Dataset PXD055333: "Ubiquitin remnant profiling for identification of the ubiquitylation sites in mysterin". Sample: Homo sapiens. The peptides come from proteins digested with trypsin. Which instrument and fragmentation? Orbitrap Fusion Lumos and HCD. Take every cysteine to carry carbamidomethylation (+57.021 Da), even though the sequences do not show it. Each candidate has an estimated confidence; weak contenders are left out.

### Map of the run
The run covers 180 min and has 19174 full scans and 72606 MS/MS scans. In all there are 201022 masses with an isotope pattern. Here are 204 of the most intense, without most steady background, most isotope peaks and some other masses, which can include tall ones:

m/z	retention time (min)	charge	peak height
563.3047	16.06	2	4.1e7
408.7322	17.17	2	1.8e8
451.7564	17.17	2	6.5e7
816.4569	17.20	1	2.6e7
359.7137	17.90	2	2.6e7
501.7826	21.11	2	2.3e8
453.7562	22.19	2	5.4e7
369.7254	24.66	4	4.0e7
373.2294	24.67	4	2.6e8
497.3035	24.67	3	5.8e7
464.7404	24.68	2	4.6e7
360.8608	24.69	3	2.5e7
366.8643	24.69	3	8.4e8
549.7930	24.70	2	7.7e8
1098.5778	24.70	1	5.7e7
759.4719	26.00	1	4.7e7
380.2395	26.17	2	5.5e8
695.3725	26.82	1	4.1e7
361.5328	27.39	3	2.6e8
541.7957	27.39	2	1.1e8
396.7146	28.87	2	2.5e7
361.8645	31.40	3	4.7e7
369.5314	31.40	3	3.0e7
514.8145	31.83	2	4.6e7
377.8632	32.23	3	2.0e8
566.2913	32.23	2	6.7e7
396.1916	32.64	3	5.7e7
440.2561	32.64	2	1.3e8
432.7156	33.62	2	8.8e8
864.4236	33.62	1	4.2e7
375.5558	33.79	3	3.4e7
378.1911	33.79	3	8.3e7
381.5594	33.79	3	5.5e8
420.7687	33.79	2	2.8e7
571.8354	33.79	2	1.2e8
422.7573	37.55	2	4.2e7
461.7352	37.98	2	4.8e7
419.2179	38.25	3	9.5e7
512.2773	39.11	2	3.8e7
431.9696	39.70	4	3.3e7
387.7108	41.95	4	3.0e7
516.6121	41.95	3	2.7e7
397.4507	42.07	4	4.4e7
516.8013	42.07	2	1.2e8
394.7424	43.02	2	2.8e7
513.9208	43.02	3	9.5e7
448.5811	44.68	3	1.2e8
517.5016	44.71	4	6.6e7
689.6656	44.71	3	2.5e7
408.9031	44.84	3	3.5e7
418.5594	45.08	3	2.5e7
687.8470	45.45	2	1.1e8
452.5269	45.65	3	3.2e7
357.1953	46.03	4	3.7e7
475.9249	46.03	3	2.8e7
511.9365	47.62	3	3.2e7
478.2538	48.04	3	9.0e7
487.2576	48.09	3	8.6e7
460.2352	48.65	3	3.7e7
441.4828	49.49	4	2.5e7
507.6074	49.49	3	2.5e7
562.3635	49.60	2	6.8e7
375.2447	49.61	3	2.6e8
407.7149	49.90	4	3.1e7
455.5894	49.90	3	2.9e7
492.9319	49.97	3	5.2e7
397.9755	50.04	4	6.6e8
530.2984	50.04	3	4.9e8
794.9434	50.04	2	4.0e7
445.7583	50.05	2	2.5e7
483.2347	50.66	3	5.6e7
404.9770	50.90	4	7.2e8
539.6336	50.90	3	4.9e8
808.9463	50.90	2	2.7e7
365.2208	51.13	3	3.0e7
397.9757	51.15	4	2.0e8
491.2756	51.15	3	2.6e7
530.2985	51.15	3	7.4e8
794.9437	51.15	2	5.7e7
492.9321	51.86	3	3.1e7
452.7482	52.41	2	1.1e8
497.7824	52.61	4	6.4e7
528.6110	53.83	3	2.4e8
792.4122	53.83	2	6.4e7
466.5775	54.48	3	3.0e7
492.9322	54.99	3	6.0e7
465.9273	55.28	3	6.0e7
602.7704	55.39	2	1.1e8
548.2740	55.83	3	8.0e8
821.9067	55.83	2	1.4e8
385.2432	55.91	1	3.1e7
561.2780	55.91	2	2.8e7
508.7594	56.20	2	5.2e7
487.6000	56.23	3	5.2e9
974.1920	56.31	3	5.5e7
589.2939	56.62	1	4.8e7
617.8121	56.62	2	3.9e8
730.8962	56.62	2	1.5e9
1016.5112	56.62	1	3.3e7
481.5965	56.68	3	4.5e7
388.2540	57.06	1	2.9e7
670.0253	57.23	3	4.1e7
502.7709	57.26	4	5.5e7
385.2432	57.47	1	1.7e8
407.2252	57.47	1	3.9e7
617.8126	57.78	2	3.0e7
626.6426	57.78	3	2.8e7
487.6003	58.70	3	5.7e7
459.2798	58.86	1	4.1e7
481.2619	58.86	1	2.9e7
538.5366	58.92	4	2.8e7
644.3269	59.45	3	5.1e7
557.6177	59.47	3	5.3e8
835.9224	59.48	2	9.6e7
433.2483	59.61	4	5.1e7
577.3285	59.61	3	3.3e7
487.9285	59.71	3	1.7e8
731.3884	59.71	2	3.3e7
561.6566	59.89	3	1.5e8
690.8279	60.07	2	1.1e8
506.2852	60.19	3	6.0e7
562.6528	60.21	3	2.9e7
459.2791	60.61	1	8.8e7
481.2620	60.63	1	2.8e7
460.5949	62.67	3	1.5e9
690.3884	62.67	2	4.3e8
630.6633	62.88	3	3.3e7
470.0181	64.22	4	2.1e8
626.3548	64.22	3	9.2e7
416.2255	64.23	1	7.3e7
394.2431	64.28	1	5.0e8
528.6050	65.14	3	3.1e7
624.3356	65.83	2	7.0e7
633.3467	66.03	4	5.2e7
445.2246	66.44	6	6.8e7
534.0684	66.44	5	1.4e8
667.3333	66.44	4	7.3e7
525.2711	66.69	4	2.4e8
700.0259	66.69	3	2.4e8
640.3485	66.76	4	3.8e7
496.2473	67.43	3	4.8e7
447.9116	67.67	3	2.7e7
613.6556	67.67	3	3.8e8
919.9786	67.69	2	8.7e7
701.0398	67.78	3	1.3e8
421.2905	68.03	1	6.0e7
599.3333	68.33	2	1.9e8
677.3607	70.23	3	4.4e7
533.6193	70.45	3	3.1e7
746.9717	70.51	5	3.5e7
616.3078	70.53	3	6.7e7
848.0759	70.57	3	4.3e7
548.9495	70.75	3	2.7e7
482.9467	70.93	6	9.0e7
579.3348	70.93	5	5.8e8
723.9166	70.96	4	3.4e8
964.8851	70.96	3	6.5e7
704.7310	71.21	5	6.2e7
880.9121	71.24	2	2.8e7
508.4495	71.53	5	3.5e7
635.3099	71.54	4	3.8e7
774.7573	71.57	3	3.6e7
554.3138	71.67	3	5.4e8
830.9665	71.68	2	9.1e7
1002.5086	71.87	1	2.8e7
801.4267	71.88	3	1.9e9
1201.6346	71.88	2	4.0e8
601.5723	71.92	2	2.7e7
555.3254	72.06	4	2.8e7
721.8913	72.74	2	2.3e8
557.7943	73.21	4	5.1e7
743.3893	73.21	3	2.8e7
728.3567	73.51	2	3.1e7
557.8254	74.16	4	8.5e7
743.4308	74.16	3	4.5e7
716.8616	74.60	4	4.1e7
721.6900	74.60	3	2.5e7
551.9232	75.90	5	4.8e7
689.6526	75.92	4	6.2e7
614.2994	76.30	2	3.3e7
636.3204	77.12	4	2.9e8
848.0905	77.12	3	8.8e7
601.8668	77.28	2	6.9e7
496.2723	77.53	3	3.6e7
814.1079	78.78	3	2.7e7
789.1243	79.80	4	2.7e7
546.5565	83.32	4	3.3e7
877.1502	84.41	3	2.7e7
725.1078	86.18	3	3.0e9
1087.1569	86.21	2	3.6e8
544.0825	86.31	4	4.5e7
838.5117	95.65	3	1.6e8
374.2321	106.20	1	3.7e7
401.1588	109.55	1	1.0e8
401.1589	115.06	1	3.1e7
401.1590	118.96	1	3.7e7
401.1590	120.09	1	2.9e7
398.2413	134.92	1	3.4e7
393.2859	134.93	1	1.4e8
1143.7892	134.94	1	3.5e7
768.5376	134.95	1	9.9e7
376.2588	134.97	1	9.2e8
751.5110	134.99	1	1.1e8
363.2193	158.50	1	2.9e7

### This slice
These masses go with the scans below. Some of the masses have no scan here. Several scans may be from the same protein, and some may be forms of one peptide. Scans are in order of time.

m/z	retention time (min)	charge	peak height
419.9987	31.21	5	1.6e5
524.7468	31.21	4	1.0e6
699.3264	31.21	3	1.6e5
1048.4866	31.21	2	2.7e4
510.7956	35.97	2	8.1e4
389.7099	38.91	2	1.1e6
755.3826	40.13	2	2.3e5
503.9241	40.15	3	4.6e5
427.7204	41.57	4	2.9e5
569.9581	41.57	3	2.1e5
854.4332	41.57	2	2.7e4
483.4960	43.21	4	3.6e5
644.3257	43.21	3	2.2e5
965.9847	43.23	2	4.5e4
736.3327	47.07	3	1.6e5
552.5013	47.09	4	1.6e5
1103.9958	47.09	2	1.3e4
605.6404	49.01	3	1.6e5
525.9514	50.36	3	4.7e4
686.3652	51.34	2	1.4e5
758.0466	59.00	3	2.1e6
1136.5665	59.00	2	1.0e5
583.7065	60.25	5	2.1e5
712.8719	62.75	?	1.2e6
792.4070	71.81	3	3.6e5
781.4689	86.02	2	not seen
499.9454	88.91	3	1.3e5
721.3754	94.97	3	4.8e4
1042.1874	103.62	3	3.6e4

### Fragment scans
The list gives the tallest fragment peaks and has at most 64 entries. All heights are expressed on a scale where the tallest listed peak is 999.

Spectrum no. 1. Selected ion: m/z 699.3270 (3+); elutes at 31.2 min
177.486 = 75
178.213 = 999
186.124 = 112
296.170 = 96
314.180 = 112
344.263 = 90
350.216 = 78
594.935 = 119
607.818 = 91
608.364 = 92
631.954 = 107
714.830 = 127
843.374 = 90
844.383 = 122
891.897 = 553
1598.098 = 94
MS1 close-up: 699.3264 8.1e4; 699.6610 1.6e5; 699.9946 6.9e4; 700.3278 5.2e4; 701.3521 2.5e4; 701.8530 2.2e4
Identified fragments: 714.83 is y_11(2+), 843.37 is y_13(2+), 891.90 is y_14(2+), 594.94 is y_14(3+), 186.12 is b_2, 314.18 is b_3, 296.17 is b_3-18
Possible peptides:
1) GKQPPCPK(gg)CGHETQETK	85%
From: Zinc finger protein 330 (ZNF330, Q9Y3S2)

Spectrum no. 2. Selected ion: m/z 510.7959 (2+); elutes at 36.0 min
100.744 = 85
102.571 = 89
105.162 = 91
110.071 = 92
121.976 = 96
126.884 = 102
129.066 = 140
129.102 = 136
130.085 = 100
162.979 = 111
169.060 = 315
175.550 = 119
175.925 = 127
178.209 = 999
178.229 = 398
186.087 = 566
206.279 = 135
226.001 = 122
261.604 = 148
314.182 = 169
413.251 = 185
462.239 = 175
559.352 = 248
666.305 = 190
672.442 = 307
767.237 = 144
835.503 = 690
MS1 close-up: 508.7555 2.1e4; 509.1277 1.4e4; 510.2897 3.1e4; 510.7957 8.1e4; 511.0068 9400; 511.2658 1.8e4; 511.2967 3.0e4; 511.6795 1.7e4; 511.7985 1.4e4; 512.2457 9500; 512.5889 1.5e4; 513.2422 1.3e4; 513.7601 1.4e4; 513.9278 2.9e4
Identified fragments: 559.35 is y_4, 672.44 is y_5, 835.50 is y_6, 186.09 is b_2, 462.24 is b_4, 129.10 is y_1-18, 130.09 is y_1-17, 169.06 is b_2-17, 413.25 is internal K(gg)AV
Possible peptides:
1) GQYIK(gg)AVK	75%
From: Centrosomal protein of 152 kDa (CEP152, O94986), if the peptide is right

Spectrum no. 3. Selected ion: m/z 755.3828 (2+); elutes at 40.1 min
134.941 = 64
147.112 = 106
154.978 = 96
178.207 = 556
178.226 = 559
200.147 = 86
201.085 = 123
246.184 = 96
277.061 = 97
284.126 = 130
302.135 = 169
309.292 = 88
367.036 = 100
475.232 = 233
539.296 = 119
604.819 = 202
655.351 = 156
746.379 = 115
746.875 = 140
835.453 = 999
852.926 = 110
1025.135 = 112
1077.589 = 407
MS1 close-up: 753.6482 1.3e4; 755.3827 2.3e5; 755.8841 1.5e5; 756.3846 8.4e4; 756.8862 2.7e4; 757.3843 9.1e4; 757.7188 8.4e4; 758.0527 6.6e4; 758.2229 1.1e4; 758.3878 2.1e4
Identified fragments: 147.11 is y_1, 246.18 is y_2, 835.45 is y_9, 1077.59 is y_10, 539.30 is y_10(2+), 604.82 is y_11(2+), 655.35 is y_12(2+), 201.09 is b_2, 302.14 is b_3, 284.13 is b_3-18, 746.38 is p-18(2+), 746.88 is p-17(2+), 475.23 is internal TMK(gg)
Possible peptides:
1) EATMK(gg)GSSSASIVK	90%
From: Desmoglein-2 (DSG2, Q14126)

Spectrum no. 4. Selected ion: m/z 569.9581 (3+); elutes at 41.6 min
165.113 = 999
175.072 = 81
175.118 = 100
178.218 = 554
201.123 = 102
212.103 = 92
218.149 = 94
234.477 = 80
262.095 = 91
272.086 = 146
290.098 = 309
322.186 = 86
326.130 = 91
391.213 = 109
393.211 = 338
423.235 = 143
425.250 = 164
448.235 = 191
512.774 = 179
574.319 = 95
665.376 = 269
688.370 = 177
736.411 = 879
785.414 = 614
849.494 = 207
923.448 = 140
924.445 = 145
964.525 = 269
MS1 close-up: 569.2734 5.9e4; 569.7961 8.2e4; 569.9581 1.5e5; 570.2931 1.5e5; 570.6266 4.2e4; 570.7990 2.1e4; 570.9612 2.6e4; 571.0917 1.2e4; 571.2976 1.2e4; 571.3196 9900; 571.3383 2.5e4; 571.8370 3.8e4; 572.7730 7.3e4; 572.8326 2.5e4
Identified fragments: 218.15 is y_2, 574.32 is y_6, 688.37 is y_7, 785.41 is y_8, 393.21 is y_8(2+), 326.13 is b_3, 923.45 is b_8, 201.12 is y_2-17, 924.45 is b_8 M+1
Possible peptides:
1) GMHQK(gg)GGIPNVEGAAK	90%
From: Guanine nucleotide-binding protein-like 3 (GNL3, Q9BVP2)

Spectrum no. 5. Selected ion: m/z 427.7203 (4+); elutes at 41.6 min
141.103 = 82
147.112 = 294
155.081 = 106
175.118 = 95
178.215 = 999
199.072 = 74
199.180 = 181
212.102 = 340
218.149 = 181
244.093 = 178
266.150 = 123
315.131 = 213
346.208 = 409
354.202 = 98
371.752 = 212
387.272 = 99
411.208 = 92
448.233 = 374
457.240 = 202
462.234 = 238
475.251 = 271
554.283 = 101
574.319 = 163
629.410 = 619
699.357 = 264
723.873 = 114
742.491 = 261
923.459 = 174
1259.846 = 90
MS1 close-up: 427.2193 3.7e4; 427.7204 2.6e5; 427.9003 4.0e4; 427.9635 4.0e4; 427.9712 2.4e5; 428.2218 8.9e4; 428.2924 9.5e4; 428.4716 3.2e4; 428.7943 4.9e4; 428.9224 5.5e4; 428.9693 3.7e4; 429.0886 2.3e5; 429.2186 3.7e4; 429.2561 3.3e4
Same neutral mass as scan 4, in a different charge state and at about the same time. The peaks in common include that scan's b_8, y_2 and y_6.
Identified fragments: 147.11 is y_1, 218.15 is y_2, 346.21 is y_4, 475.25 is y_5, 574.32 is y_6, 923.46 is b_8, 462.23 is b_8(2+), 457.24 is y_5-18
Possible peptides:
1) GMHQK(gg)GGIPNVEGAAK	90%
From: Guanine nucleotide-binding protein-like 3 (GNL3, Q9BVP2)

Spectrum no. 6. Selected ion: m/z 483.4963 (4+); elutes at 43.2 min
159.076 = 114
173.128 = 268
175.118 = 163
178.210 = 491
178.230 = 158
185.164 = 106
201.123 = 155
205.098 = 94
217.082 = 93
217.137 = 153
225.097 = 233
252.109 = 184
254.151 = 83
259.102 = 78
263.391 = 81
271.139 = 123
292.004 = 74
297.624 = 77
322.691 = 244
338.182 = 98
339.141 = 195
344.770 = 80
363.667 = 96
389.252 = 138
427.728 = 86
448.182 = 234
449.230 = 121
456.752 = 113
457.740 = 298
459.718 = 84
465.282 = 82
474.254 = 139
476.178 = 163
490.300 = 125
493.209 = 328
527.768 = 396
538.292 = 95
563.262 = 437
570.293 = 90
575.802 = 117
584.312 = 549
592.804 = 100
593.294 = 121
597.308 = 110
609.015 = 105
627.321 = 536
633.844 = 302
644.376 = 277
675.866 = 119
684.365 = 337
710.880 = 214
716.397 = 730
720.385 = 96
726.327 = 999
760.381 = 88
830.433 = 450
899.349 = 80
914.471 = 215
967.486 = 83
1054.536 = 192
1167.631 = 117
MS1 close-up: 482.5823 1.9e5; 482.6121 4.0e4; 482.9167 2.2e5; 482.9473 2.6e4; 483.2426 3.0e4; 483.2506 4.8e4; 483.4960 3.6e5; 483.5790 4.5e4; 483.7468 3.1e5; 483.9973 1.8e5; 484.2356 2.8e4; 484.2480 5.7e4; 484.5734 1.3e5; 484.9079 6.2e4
Identified fragments: 389.25 is y_2, 490.30 is y_3, 716.40 is y_5, 830.43 is y_6, 967.49 is y_7, 1054.54 is y_8, 527.77 is y_8(2+), 1167.63 is y_9, 584.31 is y_9(2+), 633.84 is y_10(2+), 684.37 is y_11(2+), 159.08 is b_2, 493.21 is b_5, 575.80 is y_9-17(2+), 675.87 is y_11-17(2+), 710.88 is y_12-18(2+), 476.18 is b_5-17, 259.10 is internal SGN, 338.18 is internal ISH, 339.14 is internal SHN, 570.29 is internal PETK(gg)
Possible peptides:
1) ASGNYATVISHNPETK(gg)K	98%
From: Large ribosomal subunit protein uL2 (RPL8, P62917)

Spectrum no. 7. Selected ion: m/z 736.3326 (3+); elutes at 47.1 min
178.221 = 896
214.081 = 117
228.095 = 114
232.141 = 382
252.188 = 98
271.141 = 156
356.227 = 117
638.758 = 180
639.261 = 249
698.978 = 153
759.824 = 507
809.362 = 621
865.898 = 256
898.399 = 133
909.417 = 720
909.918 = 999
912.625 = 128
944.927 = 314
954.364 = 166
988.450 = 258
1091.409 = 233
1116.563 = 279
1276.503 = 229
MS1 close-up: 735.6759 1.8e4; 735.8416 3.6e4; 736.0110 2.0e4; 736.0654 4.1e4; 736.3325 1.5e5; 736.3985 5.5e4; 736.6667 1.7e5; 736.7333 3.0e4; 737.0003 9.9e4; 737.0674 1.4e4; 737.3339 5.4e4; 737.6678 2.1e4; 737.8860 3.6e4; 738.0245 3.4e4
Identified fragments: 232.14 is y_2, 954.36 is y_8, 1276.50 is y_11, 638.76 is y_11(2+), 759.82 is y_12(2+), 809.36 is y_13(2+), 865.90 is y_14(2+), 909.42 is y_15(2+), 944.93 is y_16(2+), 988.45 is y_17(2+), 1116.56 is b_11, 214.08 is b_3-18, 639.26 is y_11(2+) M+1, 909.92 is y_15(2+) M+1
Possible peptides:
1) GSSSASIVK(gg)GQHEMSEMDGR	99%
From: Desmoglein-2 (DSG2, Q14126)

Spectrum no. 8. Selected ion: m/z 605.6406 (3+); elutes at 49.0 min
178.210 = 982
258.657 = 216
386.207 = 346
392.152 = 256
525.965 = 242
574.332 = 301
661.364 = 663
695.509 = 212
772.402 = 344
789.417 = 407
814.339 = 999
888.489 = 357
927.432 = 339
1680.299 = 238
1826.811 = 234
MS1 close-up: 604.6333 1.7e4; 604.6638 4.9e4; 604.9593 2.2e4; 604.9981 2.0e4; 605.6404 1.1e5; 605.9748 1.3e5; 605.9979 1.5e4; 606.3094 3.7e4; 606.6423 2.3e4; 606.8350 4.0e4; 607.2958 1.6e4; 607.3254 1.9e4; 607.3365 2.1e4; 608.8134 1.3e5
Identified fragments: 574.33 is y_4, 661.36 is y_5, 789.42 is y_6, 888.49 is y_7, 814.34 is b_7, 927.43 is b_8, 772.40 is y_6-17, 386.21 is y_6-18(2+)
Possible peptides:
1) CPQVEEAIVQSGQK(gg)K	90%
From: Guanine nucleotide-binding protein-like 3 (GNL3, Q9BVP2)

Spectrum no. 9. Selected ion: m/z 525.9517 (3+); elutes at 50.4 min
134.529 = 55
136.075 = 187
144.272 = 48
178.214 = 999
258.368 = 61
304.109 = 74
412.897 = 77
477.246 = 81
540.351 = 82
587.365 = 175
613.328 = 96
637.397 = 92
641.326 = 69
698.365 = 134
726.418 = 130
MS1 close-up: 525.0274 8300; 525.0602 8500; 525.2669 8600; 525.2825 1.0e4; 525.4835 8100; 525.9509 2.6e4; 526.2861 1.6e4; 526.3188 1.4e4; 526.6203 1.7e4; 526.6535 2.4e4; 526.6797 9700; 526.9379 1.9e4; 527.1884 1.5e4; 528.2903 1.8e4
Identified fragments: 587.37 is y_4, 698.37 is b_7, 136.08 is Y immonium
Possible peptides:
1) HFLVSGGYQGK(gg)LR	60%
From: Protein THEMIS2 (THEMIS2, Q5TEJ8), if the peptide is right

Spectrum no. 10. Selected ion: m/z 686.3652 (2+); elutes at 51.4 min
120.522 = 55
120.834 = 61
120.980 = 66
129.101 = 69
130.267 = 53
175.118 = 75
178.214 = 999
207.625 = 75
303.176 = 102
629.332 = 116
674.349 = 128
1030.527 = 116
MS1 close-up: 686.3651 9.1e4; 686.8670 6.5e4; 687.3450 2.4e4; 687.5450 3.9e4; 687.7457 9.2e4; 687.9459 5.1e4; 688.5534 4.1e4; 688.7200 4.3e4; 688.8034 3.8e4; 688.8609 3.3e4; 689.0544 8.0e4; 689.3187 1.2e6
Identified fragments: 175.12 is y_1, 303.18 is y_2, 674.35 is y_5, 1030.53 is y_7
Possible peptides:
1) IDINK(gg)EIEQR	90%
From: Desmoglein-2 (DSG2, Q14126)

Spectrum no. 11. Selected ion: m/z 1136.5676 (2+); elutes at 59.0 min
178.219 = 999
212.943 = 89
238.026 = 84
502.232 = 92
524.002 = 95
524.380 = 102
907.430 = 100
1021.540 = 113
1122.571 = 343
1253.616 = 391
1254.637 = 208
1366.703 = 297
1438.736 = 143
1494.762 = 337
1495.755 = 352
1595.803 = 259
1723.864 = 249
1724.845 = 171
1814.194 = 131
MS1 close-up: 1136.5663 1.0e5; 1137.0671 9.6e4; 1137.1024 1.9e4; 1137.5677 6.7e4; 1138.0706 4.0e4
Identified fragments: 1021.54 is y_8, 1122.57 is y_9, 1253.62 is y_10, 1366.70 is y_11, 1494.76 is y_13, 1595.80 is y_14, 1723.86 is y_16, 1495.76 is y_13 M+1
Possible peptides:
1) ATQFTGATGAIMTTETTK(gg)TAR	90%
From: Desmoglein-2 (DSG2, Q14126)

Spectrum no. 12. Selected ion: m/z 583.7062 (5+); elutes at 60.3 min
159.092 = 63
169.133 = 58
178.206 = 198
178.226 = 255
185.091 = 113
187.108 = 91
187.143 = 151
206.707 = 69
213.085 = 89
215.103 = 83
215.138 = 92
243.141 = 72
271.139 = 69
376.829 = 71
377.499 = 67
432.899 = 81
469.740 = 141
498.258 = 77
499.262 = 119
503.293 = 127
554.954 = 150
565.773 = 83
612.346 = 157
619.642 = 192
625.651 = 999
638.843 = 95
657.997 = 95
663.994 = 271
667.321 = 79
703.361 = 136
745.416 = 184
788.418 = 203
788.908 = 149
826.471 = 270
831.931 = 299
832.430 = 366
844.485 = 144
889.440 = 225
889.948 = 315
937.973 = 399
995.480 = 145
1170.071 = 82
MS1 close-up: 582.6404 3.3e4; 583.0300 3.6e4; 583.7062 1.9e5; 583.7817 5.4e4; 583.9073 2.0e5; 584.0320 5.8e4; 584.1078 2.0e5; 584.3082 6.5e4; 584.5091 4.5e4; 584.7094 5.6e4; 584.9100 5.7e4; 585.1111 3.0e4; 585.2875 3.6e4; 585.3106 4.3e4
Identified fragments: no ion series assigned
Possible peptides: unknown

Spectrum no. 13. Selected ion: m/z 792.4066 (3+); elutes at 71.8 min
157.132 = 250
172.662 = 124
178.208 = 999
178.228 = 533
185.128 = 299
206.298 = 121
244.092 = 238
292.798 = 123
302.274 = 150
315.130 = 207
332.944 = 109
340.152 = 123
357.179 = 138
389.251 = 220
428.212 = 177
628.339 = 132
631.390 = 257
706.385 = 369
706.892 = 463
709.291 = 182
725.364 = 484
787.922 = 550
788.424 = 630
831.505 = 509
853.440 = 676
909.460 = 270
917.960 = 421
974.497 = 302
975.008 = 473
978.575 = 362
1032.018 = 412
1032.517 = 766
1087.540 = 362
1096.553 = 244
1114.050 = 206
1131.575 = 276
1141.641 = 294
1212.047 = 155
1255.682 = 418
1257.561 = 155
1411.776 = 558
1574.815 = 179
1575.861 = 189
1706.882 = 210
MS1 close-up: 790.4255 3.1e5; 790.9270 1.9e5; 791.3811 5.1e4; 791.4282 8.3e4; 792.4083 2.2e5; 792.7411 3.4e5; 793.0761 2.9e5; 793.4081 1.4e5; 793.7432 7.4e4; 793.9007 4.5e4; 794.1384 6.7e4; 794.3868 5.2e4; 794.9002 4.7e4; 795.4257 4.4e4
Identified fragments: 389.25 is y_3, 631.39 is y_4, 831.51 is y_6, 978.58 is y_7, 1141.64 is y_8, 1255.68 is y_9, 628.34 is y_9(2+), 1411.78 is y_11, 706.39 is y_11(2+), 1574.82 is y_12, 787.92 is y_12(2+), 853.44 is y_13(2+), 917.96 is y_14(2+), 974.50 is y_15(2+), 1032.02 is y_16(2+), 1131.58 is y_18(2+), 185.13 is b_2, 428.21 is b_4, 909.46 is y_14-17(2+), 1087.54 is y_17-17(2+), 157.13 is a_2, 244.09 is internal QD, 315.13 is internal AQD, 357.18 is internal QDL, 706.89 is y_11(2+) M+1, 788.42 is y_12(2+) M+1, 975.01 is y_15(2+) M+1, 1032.52 is y_16(2+) M+1
Possible peptides:
1) IAQDLEMYGVNYFSIK(gg)NKK	55%
2) IAQDLEMYGVNYFSIKNK(gg)K	40%
From: Moesin (MSN, P26038)

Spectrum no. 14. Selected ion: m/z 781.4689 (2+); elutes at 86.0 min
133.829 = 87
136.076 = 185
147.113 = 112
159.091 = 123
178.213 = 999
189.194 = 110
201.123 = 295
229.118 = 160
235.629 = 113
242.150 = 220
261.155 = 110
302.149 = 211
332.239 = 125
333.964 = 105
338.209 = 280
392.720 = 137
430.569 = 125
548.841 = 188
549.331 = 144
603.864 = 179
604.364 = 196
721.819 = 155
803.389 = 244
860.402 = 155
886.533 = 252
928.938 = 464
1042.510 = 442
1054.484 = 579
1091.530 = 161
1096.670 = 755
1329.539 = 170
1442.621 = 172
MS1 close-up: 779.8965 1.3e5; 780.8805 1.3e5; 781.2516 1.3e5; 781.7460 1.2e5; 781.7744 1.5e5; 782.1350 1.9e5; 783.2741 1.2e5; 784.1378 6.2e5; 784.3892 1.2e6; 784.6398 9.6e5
Identified fragments: 147.11 is y_1, 886.53 is y_7, 1096.67 is y_9, 548.84 is y_9(2+), 338.21 is b_3, 201.12 is y_2-17, 603.86 is y_10-18(2+), 604.36 is y_10-18(2+) M+1
Possible peptides:
1) (pyro)-QLIQPIAEK(gg)IIAK	55%
2) (pyro)-QLIQPIAEKIIAK(gg)	35%
From: Nucleoredoxin (NXN, Q6DKJ4)

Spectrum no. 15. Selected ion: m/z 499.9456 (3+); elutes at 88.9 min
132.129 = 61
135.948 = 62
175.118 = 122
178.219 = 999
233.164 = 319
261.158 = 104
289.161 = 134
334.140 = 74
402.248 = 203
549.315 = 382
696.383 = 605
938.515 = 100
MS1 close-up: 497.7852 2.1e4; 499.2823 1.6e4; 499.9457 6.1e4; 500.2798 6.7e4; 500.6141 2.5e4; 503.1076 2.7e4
Identified fragments: 175.12 is y_1, 289.16 is y_2, 402.25 is y_3, 549.32 is y_4, 696.38 is y_5, 938.52 is y_6, 261.16 is b_2, 233.16 is a_2, 334.14 is internal FEG
Possible peptides:
1) LFEGLK(gg)FFLNR	99%
From: Pescadillo homolog (PES1, O00541)

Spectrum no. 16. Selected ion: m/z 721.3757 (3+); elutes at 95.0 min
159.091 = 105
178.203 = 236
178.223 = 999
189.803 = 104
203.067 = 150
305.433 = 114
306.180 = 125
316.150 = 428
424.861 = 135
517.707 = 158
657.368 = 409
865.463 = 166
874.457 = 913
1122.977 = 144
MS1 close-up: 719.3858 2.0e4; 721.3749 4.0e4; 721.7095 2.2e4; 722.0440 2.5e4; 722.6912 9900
Identified fragments: 874.46 is y_13(2+), 203.07 is b_2, 316.15 is b_3, 865.46 is y_13-18(2+), 159.09 is W immonium
Possible peptides:
1) SDLVPK(gg)ENLESWLNYLK	45%
2) SDLVPKENLESWLNYLK(gg)	10%
From: Guanine nucleotide-binding protein-like 3 (GNL3, Q9BVP2), if the peptide is right

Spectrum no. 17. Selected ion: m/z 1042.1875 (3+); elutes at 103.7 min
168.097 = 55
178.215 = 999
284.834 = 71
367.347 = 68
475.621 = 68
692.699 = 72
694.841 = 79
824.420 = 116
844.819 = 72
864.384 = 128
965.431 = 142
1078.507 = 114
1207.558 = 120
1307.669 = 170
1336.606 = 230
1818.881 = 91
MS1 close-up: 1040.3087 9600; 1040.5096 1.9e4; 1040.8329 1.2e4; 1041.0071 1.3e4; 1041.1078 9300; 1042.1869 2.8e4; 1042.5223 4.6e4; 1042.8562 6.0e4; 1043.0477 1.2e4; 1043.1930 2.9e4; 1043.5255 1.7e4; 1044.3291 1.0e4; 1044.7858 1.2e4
Identified fragments: 864.38 is y_6, 965.43 is y_7, 1078.51 is y_8, 1207.56 is y_9, 1336.61 is y_10, 824.42 is b_7, 1307.67 is b_12
Possible peptides:
1) AK(gg)GQPDLPEGSLPIATVEELTDTFYYR	90%
From: Protein THEMIS2 (THEMIS2, Q5TEJ8)

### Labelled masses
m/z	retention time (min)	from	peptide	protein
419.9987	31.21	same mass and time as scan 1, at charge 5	GKQPPCPK(gg)CGHETQETK	ZNF330
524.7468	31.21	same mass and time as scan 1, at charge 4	GKQPPCPK(gg)CGHETQETK	ZNF330
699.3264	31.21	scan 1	GKQPPCPK(gg)CGHETQETK	ZNF330
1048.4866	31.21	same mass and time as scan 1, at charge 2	GKQPPCPK(gg)CGHETQETK	ZNF330
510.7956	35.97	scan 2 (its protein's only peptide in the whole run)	GQYIK(gg)AVK (uncertain)	CEP152, if the peptide is right (rests on one peptide)
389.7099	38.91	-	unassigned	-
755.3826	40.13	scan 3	EATMK(gg)GSSSASIVK	DSG2
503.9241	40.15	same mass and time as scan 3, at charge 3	EATMK(gg)GSSSASIVK	DSG2
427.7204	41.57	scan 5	GMHQK(gg)GGIPNVEGAAK	GNL3
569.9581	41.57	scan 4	GMHQK(gg)GGIPNVEGAAK	GNL3
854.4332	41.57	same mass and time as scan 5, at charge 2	GMHQK(gg)GGIPNVEGAAK	GNL3
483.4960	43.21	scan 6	ASGNYATVISHNPETK(gg)K	RPL8
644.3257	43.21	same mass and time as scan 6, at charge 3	ASGNYATVISHNPETK(gg)K	RPL8
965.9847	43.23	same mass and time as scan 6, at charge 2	ASGNYATVISHNPETK(gg)K	RPL8
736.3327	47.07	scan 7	GSSSASIVK(gg)GQHEMSEMDGR	DSG2
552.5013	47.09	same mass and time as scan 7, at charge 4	GSSSASIVK(gg)GQHEMSEMDGR	DSG2
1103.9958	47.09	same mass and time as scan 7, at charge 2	GSSSASIVK(gg)GQHEMSEMDGR	DSG2
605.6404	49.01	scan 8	CPQVEEAIVQSGQK(gg)K	GNL3
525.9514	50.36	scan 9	HFLVSGGYQGK(gg)LR (uncertain)	THEMIS2, if the peptide is right
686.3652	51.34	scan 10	IDINK(gg)EIEQR	DSG2
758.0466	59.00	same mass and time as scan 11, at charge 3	ATQFTGATGAIMTTETTK(gg)TAR	DSG2
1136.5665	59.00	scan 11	ATQFTGATGAIMTTETTK(gg)TAR	DSG2
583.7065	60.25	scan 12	unassigned	-
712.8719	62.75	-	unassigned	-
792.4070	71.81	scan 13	IAQDLEMYGVNYFSIK(gg)NKK (site uncertain)	MSN
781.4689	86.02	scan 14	(pyro)-QLIQPIAEK(gg)IIAK (site uncertain)	NXN
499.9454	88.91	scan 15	LFEGLK(gg)FFLNR	PES1
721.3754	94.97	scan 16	SDLVPK(gg)ENLESWLNYLK (only a guess)	GNL3, if the peptide is right
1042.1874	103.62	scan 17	AK(gg)GQPDLPEGSLPIATVEELTDTFYYR	THEMIS2

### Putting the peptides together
- Scans 3, 7, 10 and 11: 4 peptides of Desmoglein-2 (DSG2, Q14126). These scans cover residues 693-717, 729-749 and 845-854 of its 1118 residues.
- Scans 4, 5 and 8: 2 peptides of Guanine nucleotide-binding protein-like 3 (GNL3, Q9BVP2). These scans cover residues 158-172 and 373-388 of its 549 residues. Scan 16 may belong here too.